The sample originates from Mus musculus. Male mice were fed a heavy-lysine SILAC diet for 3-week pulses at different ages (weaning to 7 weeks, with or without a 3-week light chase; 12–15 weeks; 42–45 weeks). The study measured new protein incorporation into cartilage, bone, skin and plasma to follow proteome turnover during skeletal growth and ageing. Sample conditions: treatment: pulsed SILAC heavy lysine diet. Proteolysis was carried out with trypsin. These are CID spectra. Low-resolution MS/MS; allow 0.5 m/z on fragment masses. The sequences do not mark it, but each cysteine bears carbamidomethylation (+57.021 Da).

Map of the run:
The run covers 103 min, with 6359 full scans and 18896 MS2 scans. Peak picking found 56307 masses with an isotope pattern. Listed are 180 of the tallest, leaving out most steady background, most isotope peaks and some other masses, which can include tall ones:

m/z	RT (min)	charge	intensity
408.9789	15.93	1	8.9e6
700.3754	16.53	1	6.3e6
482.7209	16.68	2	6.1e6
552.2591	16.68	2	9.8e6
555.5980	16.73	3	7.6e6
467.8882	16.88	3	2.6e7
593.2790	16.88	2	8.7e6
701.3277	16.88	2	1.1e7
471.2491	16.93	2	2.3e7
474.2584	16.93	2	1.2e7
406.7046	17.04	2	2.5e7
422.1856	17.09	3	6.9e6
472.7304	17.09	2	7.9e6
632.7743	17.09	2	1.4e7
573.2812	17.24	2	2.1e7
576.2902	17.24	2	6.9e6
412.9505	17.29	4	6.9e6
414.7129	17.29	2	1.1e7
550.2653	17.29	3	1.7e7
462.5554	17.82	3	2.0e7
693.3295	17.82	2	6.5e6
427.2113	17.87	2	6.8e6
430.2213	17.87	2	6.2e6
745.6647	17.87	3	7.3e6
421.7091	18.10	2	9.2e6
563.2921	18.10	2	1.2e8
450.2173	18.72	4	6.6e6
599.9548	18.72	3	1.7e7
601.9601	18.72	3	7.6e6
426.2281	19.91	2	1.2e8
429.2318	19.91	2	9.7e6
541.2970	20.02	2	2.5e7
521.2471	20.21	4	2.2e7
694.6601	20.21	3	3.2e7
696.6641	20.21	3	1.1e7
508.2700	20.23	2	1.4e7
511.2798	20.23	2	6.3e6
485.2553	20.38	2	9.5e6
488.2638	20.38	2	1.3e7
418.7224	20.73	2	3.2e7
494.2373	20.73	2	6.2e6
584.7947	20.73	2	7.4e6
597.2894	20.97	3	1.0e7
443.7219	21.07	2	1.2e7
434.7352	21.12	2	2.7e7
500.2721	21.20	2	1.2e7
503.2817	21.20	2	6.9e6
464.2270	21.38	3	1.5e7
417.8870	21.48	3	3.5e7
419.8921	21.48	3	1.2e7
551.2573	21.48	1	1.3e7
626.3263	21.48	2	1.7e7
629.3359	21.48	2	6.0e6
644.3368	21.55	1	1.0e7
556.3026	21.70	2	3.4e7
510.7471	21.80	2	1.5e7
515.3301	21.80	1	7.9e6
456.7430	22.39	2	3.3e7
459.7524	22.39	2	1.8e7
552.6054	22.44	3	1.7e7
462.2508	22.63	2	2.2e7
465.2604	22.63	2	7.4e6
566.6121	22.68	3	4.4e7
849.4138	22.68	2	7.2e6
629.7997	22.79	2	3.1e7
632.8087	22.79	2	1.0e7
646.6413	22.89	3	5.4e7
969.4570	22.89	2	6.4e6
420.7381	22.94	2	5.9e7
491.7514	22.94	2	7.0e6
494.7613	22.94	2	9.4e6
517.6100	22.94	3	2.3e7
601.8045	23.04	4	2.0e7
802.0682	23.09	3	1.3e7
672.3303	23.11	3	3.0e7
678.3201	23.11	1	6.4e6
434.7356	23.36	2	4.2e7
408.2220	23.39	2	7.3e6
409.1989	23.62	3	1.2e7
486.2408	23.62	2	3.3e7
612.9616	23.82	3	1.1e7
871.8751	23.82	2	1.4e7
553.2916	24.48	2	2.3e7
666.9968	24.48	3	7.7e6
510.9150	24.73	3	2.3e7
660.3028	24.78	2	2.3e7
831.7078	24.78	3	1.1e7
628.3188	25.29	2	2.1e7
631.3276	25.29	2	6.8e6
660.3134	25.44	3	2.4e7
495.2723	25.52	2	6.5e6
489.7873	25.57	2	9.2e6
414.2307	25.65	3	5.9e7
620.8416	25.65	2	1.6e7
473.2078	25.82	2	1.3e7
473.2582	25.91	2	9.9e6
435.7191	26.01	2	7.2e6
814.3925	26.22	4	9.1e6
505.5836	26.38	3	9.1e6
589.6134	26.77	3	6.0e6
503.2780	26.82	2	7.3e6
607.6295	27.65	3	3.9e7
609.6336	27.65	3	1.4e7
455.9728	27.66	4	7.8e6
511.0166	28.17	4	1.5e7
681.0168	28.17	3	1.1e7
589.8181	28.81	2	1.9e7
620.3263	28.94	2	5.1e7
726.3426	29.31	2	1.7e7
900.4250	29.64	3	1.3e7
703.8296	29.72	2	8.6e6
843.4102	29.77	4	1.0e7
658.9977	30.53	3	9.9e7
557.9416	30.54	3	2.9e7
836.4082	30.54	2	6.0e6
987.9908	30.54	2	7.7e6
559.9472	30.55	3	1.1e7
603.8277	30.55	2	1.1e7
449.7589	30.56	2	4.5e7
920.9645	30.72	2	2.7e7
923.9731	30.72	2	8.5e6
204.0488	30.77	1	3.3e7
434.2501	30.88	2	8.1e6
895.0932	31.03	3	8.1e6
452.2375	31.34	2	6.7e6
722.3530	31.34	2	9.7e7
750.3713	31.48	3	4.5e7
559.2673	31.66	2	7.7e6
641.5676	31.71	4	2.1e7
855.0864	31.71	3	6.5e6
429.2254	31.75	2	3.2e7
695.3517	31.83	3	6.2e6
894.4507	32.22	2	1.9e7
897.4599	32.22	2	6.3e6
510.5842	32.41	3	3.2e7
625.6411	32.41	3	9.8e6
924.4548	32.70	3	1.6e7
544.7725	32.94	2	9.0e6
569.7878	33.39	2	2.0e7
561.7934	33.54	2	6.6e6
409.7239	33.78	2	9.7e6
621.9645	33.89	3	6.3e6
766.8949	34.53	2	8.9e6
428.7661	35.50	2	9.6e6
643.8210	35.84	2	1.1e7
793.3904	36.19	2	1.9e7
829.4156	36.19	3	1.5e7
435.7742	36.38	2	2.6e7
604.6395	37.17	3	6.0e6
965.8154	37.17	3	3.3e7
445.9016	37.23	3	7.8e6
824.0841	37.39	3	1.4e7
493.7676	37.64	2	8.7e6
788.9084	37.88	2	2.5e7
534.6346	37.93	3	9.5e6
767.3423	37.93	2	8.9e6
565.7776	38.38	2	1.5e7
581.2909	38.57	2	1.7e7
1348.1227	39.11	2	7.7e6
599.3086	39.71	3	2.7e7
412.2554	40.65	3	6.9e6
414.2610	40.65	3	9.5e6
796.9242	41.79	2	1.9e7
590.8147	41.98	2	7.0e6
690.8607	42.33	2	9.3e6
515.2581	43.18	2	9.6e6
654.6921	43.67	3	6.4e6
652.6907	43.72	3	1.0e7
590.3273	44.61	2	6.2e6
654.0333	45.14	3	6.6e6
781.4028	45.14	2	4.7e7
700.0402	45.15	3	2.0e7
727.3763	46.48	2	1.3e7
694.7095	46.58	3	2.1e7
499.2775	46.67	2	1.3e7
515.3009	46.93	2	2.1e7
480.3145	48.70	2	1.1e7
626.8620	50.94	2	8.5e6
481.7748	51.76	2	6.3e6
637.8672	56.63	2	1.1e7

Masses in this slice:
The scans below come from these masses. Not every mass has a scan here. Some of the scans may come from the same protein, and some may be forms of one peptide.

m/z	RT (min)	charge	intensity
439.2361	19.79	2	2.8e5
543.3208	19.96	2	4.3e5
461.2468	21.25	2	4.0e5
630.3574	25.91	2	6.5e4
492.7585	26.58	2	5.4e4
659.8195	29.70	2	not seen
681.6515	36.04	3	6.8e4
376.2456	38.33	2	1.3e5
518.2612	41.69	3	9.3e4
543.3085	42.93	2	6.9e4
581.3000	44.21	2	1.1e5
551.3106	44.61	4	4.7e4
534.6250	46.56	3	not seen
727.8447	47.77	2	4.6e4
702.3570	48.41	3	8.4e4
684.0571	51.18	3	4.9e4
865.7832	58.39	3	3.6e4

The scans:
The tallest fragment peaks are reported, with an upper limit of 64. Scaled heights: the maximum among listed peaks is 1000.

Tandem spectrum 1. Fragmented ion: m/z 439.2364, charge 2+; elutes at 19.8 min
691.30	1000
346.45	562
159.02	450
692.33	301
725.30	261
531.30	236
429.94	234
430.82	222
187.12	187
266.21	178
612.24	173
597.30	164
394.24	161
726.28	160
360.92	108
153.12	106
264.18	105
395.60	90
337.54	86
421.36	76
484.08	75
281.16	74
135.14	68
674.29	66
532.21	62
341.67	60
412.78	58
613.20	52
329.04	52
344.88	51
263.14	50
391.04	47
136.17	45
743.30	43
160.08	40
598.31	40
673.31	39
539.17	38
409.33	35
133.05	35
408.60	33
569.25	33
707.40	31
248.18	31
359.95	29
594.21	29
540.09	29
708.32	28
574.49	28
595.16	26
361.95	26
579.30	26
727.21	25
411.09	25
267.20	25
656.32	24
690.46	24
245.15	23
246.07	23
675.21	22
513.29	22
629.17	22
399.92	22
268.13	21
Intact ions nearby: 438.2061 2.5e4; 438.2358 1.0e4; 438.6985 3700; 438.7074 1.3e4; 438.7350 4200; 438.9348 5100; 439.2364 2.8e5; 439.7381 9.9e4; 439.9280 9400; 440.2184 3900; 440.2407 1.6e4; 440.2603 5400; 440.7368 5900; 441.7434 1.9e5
Interpreted peaks: y1 at 153.12; y2 at 281.16; y3 at 394.24; y4 at 531.30; y4^2 at 266.21; y5 at 691.30; y5^2 at 346.45; y6^2 at 395.60; b2 at 187.12; b4 at 484.08; b5 at 597.30; b6 at 725.30; y1-H2O at 135.14; y2-H2O at 263.14; y2-NH3 at 264.18; y5-NH3 at 674.29; b3-H2O at 329.04; b5-H2O at 579.30; a2 at 159.02; a5 at 569.25; y4 13C at 532.21; b5 13C at 598.31; y5-NH3 13C at 675.21; y5 13C at 692.33; b6 13C at 726.28
Likeliest peptide: SVCHLQK[Label:13C(6)] [0.99]

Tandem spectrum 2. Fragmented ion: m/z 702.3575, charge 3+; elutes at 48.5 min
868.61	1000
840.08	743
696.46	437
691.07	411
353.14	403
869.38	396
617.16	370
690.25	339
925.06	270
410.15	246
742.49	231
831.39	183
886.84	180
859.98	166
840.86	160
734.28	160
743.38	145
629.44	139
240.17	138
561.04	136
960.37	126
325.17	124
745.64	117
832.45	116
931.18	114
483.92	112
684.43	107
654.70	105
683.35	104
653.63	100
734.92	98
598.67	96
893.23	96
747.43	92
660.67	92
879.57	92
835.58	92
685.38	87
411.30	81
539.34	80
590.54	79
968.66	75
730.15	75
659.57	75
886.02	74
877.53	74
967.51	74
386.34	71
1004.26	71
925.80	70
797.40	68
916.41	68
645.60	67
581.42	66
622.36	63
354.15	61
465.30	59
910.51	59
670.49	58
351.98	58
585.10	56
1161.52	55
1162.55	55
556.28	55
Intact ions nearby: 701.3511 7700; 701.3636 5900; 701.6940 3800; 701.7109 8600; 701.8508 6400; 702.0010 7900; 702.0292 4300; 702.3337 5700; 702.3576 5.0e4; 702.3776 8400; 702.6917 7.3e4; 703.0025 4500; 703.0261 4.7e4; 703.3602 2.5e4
Interpreted peaks: y5 at 629.44; y6 at 742.49; y7 at 879.57; y12^2 at 691.07; y13^2 at 734.28; y15^2 at 840.08; y16^2 at 868.61; y17^2 at 925.06; y17^3 at 617.16; y9-H2O^2 at 539.34; b2-NH3 at 240.17; b3-NH3 at 353.14; b4-NH3 at 410.15; precursor-H2O^3 at 696.46; b3-NH3 13C at 354.15; b4-NH3 13C at 411.30; y6 13C at 743.38
Likeliest peptide: QQLGPNSGEVESHLSFLEK[Label:13C(6)] [0.99]

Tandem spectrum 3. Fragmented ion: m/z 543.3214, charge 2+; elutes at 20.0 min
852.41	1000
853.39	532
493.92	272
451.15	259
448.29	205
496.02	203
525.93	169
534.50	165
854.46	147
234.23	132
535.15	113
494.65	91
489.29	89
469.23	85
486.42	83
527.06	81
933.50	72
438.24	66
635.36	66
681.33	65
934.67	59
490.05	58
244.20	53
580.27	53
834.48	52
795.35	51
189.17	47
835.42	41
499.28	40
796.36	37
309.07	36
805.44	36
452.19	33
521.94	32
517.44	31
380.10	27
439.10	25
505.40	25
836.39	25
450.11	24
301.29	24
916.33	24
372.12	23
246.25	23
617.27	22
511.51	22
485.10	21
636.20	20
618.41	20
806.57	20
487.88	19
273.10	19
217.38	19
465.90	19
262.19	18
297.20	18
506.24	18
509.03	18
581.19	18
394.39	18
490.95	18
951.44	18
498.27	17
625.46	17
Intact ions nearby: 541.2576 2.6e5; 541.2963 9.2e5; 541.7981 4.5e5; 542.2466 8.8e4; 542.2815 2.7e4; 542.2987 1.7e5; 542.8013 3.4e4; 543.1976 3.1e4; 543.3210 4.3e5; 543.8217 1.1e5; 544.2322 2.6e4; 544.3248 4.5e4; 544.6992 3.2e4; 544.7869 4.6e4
Interpreted peaks: y4 at 451.15; y5 at 580.27; y6 at 681.33; y7 at 795.35; y8 at 852.41; y9^2 at 493.92; b2 at 234.23; b6 at 635.36; b8 at 805.44; b9 at 933.50; y8-H2O at 834.48; b5-NH3 at 489.29; b6-H2O at 617.27; precursor-H2O^2 at 534.50; y4 13C at 452.19; y5 13C at 581.19; b6 13C at 636.20; b8 13C at 806.57; y8 13C at 853.39
Likeliest peptide: VK[Label:13C(6)]GNTEGLQK[Label:13C(6)] [0.99]

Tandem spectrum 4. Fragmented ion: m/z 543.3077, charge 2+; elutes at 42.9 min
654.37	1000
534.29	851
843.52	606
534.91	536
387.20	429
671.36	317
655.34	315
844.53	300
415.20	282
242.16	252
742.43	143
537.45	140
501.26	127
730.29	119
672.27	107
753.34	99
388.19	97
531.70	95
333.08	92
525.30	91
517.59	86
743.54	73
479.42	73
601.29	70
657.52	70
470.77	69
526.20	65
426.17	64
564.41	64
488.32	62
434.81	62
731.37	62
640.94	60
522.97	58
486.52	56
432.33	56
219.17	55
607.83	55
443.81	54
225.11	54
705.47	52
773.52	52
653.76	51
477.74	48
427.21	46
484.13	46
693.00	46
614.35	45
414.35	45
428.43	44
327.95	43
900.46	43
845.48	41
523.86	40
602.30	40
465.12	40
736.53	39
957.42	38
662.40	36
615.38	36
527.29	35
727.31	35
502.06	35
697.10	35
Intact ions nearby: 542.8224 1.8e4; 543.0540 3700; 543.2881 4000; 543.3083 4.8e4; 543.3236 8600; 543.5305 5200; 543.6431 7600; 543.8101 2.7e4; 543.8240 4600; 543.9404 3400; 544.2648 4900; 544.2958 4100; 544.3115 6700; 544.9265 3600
Interpreted peaks: y3 at 415.20; y6 at 654.37; y7 at 753.34; y8 at 900.46; y9 at 957.42; b3 at 333.08; b7 at 671.36; a5 at 501.26; precursor-H2O^2 at 534.29; y6 13C at 655.34; b7 13C at 672.27
Likeliest peptide: QGFVPAAYVK[Label:13C(6)] [0.98]

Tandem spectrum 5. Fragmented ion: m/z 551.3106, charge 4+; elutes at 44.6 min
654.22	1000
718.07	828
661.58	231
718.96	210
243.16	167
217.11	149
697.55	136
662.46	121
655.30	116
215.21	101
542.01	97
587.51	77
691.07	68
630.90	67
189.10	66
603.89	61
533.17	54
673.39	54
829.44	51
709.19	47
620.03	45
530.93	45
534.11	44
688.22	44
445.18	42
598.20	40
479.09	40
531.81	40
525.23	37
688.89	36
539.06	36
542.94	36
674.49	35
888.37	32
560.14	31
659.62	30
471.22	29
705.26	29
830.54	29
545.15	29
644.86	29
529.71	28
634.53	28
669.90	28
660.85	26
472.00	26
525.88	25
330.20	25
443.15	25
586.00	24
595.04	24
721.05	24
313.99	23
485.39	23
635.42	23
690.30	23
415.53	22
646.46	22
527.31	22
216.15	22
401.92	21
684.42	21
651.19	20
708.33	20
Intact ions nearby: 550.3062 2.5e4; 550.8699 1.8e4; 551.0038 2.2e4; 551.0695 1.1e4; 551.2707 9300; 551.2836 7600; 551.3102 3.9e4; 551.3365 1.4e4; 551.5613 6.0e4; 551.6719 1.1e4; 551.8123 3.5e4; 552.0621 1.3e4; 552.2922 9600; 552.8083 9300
Interpreted peaks: y4 at 445.18; y6 at 673.39; y8 at 829.44; y19^3 at 654.22; b2 at 243.16; b4 at 443.15; a2 at 215.21; y8 13C at 830.54
Likeliest peptide: LEAELAAHEPAIQGVLDTGK[Label:13C(6)]K[Label:13C(6)] [0.99]

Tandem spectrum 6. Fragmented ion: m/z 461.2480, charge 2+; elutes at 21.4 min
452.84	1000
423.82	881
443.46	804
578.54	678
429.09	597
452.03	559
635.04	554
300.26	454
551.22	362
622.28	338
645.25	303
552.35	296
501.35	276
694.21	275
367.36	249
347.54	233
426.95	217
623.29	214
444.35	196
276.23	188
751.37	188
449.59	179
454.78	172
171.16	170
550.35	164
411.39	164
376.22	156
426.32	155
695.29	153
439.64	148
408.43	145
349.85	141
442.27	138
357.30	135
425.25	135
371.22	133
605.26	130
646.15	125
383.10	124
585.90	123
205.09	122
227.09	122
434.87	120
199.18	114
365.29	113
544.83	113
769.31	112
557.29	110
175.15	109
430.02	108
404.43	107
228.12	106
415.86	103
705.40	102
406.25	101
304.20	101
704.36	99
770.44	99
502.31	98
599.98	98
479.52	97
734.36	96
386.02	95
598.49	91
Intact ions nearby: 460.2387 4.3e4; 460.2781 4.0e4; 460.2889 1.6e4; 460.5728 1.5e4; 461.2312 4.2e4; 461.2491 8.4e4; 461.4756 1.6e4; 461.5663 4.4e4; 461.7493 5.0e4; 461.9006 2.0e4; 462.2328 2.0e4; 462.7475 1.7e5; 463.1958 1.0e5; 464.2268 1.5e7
Interpreted peaks: y2 at 300.26; y3 at 429.09; y4 at 557.29; y5 at 694.21; b3 at 365.29; b5 at 622.28; b6 at 769.31; b5-NH3 at 605.26; b6-H2O at 751.37; precursor-H2O^2 at 452.03; y3 13C at 430.02; y5 13C at 695.29
Likeliest peptide: LNHQEFK[Label:13C(6)] [0.99]

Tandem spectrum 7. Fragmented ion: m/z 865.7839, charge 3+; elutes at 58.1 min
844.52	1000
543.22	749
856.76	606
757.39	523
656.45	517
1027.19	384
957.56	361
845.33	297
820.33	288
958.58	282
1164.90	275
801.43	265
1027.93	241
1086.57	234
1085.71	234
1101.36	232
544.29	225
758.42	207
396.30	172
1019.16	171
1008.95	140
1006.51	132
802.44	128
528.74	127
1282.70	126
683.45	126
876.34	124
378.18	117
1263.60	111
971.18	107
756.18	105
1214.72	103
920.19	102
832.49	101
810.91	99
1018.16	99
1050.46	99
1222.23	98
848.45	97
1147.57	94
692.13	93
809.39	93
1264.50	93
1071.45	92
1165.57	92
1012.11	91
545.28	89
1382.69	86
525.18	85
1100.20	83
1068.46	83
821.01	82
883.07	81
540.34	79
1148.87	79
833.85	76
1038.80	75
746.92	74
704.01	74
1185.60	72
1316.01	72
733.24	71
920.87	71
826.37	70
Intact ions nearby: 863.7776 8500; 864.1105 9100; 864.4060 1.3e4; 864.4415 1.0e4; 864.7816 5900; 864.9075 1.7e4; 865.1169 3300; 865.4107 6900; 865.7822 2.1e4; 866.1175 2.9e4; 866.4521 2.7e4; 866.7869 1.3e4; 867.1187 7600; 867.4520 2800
Interpreted peaks: y3 at 396.30; y4 at 543.22; y5 at 656.45; y6 at 757.39; y7 at 844.52; y8 at 957.56; y9 at 1085.71; y19^2 at 1148.87; b7 at 832.49; b12 at 1382.69; b12^2 at 692.13; b16^2 at 920.19; b18^2 at 1027.19; b20^2 at 1164.90; b21^2 at 1222.23; y7-H2O at 826.37; b5-NH3 at 540.34; b10-NH3 at 1165.57; b13-H2O^2 at 746.92; b14-H2O^2 at 810.91; b18-H2O^2 at 1018.16; b13^2 or y13-H2O^2 at 756.18; y4 13C at 544.29; y6 13C at 758.42; y7 13C at 845.33; y8 13C at 958.58
Likeliest peptide: EAVEQFQK[Label:13C(6)]TDVTQQLSTLFQDK[Label:13C(6)] [0.99]

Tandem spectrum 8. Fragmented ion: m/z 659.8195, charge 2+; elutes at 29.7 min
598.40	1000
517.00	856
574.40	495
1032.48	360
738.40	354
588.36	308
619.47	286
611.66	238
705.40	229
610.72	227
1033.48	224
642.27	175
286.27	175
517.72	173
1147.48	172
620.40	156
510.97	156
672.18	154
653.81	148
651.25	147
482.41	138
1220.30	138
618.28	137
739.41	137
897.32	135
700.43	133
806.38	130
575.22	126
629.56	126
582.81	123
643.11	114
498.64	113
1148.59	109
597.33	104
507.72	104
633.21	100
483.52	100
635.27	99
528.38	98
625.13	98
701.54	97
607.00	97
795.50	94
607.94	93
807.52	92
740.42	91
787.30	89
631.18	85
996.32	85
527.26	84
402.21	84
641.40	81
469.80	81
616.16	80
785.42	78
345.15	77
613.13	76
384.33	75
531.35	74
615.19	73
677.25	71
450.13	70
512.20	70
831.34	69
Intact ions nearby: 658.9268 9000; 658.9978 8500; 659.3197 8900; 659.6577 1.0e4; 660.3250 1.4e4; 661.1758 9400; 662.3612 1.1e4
Interpreted peaks: y3 at 345.15; y5 at 531.35; y6 at 618.28; y7 at 705.40; y8 at 806.38; y10 at 1032.48; y10^2 at 517.00; y11 at 1147.48; y11^2 at 574.40; b3 at 286.27; b5 at 512.20; b6 at 613.13; b7 at 700.43; b8 at 787.30; y10 13C at 1033.48; y11 13C at 1148.59
Likeliest peptide: AVDPETSSGEGLR selected as M+1 [0.99]

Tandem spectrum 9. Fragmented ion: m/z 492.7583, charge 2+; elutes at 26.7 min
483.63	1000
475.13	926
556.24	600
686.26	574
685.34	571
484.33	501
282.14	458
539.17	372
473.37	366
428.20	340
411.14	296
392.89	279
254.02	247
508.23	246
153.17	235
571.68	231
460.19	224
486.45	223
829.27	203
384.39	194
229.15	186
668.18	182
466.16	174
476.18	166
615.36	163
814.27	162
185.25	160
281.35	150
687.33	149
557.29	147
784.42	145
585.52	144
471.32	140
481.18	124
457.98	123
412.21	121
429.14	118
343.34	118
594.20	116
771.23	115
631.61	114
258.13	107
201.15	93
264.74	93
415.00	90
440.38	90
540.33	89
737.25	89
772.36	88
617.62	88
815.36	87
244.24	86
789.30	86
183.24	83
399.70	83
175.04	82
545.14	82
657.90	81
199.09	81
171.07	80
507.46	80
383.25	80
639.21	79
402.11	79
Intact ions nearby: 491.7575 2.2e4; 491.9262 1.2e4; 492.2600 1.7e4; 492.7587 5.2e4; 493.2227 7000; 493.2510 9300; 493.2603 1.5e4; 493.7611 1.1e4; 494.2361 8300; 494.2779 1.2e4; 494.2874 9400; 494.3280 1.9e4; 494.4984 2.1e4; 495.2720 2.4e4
Interpreted peaks: y1 at 153.17; y2 at 281.35; y3 at 428.20; y4 at 556.24; y5 at 685.34; y5^2 at 343.34; y6 at 784.42; y6^2 at 392.89; b2 at 201.15; b3-H2O at 282.14; b6-H2O at 686.26; b7-H2O at 814.27; b4-H2O or y3-NH3 at 411.14; b5-H2O or y4-NH3 at 539.17; precursor-H2O^2 at 483.63; b6-H2O 13C at 687.33
Likeliest peptide: EAVEQFQK[Label:13C(6)] [0.99]

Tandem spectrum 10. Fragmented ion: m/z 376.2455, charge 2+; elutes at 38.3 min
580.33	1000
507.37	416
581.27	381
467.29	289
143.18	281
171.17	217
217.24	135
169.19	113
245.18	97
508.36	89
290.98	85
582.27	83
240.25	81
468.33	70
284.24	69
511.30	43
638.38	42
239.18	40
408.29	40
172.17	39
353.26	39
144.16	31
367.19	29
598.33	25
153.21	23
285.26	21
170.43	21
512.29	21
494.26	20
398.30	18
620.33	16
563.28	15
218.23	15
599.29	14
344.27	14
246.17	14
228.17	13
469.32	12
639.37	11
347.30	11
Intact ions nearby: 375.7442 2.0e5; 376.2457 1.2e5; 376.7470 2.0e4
Interpreted peaks: y1 at 153.21; y4 at 408.29; y5 at 507.37; y6 at 638.38; b2 at 245.18; b5-NH3 at 511.30; a2 at 217.24; y5 13C at 508.36; y6 13C at 639.37
Likeliest peptide: LMVALAK[Label:13C(6)] [0.98]

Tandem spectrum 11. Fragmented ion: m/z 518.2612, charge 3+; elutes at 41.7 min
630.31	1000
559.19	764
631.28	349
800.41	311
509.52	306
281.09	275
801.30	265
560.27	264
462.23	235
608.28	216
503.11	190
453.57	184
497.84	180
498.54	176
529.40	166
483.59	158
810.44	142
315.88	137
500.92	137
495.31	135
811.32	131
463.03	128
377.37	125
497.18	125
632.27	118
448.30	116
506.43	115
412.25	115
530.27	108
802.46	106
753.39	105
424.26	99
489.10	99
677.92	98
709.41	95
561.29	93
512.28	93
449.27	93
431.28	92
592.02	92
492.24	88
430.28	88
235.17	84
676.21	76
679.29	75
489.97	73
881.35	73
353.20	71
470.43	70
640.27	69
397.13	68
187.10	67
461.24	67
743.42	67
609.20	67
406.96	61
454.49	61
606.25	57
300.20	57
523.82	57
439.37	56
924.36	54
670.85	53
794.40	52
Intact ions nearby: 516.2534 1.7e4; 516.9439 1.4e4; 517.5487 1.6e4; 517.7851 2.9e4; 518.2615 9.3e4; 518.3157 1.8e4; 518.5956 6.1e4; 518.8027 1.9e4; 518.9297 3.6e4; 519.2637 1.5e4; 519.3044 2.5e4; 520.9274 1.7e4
Interpreted peaks: y3 at 412.25; y4 at 559.19; y5 at 630.31; y5^2 at 315.88; y6 at 743.42; y7 at 800.41; b6 at 753.39; b6^2 at 377.37; b7 at 810.44; b8^2 at 462.23; b9^2 at 497.84; b5-H2O at 606.25; precursor-H2O^3 at 512.28; y4 13C at 560.27; y5 13C at 631.28
Likeliest peptide: LNHQMEGLAFQMK[Label:13C(6)] [0.99]

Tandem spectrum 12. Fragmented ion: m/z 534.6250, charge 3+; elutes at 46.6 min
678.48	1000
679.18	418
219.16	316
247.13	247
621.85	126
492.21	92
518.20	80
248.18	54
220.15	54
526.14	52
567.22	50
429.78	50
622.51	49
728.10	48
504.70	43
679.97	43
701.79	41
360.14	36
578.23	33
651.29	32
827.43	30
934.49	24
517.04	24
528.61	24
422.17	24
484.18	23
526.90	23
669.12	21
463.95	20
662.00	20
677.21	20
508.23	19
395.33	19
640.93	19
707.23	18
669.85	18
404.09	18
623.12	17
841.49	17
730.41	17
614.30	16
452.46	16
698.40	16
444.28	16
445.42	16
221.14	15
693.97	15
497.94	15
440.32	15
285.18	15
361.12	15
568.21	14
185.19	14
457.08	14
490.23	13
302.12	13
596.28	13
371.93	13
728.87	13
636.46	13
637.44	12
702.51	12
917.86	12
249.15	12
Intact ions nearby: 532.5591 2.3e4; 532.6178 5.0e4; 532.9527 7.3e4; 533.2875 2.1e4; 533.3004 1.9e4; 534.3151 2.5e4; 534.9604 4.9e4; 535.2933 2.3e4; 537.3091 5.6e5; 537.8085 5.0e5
Interpreted peaks: y5 at 567.22; y10^2 at 578.23; y11^2 at 621.85; y12^2 at 678.48; y13^2 at 728.10; b2 at 247.13; b3 at 360.14; b9^2 at 518.20; y4-H2O at 492.21; a2 at 219.16; precursor-H2O^3 at 528.61; y5 13C at 568.21
Likeliest peptide: FVLSSGK[Label:13C(6)]FYGDLEK[Label:13C(6)] [0.99]

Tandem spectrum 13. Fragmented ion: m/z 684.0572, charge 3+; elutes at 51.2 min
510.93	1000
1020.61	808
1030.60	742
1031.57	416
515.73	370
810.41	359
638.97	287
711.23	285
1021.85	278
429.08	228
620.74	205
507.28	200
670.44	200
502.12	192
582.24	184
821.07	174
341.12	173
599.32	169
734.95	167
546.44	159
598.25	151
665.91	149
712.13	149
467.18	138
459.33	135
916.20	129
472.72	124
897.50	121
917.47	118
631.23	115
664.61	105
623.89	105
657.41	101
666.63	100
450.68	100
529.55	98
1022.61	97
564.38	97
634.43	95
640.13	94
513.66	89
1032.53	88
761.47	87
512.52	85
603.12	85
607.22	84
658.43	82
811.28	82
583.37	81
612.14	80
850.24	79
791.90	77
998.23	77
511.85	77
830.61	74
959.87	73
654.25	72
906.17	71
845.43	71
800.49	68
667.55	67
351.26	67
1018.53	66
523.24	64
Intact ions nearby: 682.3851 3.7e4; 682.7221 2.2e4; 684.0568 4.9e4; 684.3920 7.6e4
Interpreted peaks: y4 at 467.18; y5 at 582.24; y6 at 711.23; y7 at 810.41; y9 at 1020.61; y9^2 at 510.93; y10^2 at 546.44; y11^2 at 603.12; b5 at 598.25; b9 at 1030.60; b9^2 at 515.73; b10^2 at 564.38; b11^2 at 620.74; b12^2 at 670.44; b13^2 at 734.95; b16^2 at 906.17; y5 13C at 583.37; y6 13C at 712.13; y7 13C at 811.28; b9 13C at 1031.57
Likeliest peptide: IDQLQK[Label:13C(6)]NLAPLVEDVQSK[Label:13C(6)] [0.99]

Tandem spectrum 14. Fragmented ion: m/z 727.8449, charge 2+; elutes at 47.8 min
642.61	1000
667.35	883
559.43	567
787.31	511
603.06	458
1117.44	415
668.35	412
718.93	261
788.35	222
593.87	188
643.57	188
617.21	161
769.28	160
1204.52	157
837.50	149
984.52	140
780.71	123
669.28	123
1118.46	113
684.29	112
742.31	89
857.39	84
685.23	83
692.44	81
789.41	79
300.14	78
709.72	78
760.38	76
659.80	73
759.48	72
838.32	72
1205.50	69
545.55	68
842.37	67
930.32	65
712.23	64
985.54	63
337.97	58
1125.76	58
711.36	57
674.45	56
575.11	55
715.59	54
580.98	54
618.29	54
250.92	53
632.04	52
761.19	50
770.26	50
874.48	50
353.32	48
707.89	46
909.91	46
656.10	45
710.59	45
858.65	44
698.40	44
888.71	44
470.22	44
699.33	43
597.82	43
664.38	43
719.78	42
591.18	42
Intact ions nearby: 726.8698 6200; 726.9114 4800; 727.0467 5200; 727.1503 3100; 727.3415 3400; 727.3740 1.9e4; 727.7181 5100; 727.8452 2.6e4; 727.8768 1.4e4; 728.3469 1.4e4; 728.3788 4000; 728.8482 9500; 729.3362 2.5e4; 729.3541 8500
Interpreted peaks: y3 at 353.32; y6 at 742.31; y7 at 857.39; y9 at 1117.44; y9^2 at 559.43; y10 at 1204.52; y10^2 at 603.06; y11^2 at 684.29; b2 at 250.92; b3 at 337.97; y10-H2O^2 at 593.87; b7-H2O at 842.37; precursor-H2O^2 at 718.93; y9 13C at 1118.46; y10 13C at 1205.50
Likeliest peptide: SYSPYDM[Oxidation]LESIK[Label:13C(6)] [0.95]

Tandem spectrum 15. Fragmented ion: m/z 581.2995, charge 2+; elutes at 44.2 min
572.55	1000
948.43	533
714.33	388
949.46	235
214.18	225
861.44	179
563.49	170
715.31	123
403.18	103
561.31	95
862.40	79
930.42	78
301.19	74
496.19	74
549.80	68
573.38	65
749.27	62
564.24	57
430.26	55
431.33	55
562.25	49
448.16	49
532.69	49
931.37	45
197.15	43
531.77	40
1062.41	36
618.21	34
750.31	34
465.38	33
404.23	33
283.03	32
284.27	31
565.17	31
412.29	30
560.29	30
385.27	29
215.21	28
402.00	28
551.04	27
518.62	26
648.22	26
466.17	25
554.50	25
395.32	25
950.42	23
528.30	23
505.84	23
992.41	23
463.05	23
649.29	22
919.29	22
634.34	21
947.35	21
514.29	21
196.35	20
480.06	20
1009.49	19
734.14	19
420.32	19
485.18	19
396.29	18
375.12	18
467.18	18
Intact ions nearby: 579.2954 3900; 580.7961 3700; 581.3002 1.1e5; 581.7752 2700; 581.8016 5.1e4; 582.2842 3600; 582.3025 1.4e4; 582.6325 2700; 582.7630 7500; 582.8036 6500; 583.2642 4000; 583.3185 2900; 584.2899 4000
Interpreted peaks: y3 at 395.32; y4 at 496.19; y6 at 714.33; y7 at 861.44; y8 at 948.43; y9 at 1062.41; y9^2 at 531.77; b2 at 214.18; b3 at 301.19; b4 at 448.16; b9 at 1009.49; y8-H2O at 930.42; b2-NH3 at 197.15; b4-H2O at 430.26; b5-H2O at 561.31; b6-H2O at 648.22; b7-H2O at 749.27; b9-NH3 at 992.41; precursor-H2O^2 at 572.55; y6 13C at 715.31; y8 13C at 949.46
Likeliest peptide: VNSFMSTLEK[Label:13C(6)] [0.99]

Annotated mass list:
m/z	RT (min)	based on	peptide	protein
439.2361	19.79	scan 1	SVCHLQK[Label:13C(6)]	Anxa2
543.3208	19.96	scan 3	VK[Label:13C(6)]GNTEGLQK[Label:13C(6)]	Apoa4
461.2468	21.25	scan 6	LNHQEFK[Label:13C(6)]	Sptan1
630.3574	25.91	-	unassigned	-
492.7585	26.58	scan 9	EAVEQFQK[Label:13C(6)]	Apoa4
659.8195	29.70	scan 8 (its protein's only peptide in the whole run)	AVDPETSSGEGLR selected as M+1	Dsc1 (rests on one peptide)
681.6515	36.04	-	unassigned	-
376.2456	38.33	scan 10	LMVALAK[Label:13C(6)]	Anxa2
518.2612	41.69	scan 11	LNHQMEGLAFQMK[Label:13C(6)]	Apoa4
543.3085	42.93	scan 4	QGFVPAAYVK[Label:13C(6)]	Sptan1
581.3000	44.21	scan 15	VNSFMSTLEK[Label:13C(6)]	Apoa4
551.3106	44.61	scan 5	LEAELAAHEPAIQGVLDTGK[Label:13C(6)]K[Label:13C(6)]	Sptan1
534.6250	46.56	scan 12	FVLSSGK[Label:13C(6)]FYGDLEK[Label:13C(6)]	Calr
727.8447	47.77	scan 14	SYSPYDM[Oxidation]LESIK[Label:13C(6)]	Anxa2
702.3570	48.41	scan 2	QQLGPNSGEVESHLSFLEK[Label:13C(6)]	Apoa4
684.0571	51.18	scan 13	IDQLQK[Label:13C(6)]NLAPLVEDVQSK[Label:13C(6)]	Apoa4
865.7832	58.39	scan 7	EAVEQFQK[Label:13C(6)]TDVTQQLSTLFQDK[Label:13C(6)]	Apoa4

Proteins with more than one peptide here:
- Scans 1, 10 and 14: 3 peptides of Annexin A2 (Anxa2, P07356). These scans cover residues 170-176, 221-227 and 234-245 of its 339 residues.
- Scans 2, 3, 7, 9, 11, 13 and 15: 7 peptides of Apolipoprotein A-IV (Apoa4, P06728). These scans cover residues 44-65, 234-246, 260-287, 327-345 and 351-360 of its 395 residues.
- Scans 4, 5 and 6: 3 peptides of Spectrin alpha chain, non-erythrocytic 1 (Sptan1, P16546). These scans cover residues 1013-1022, 1809-1829 and 2343-2349 of its 2472 residues.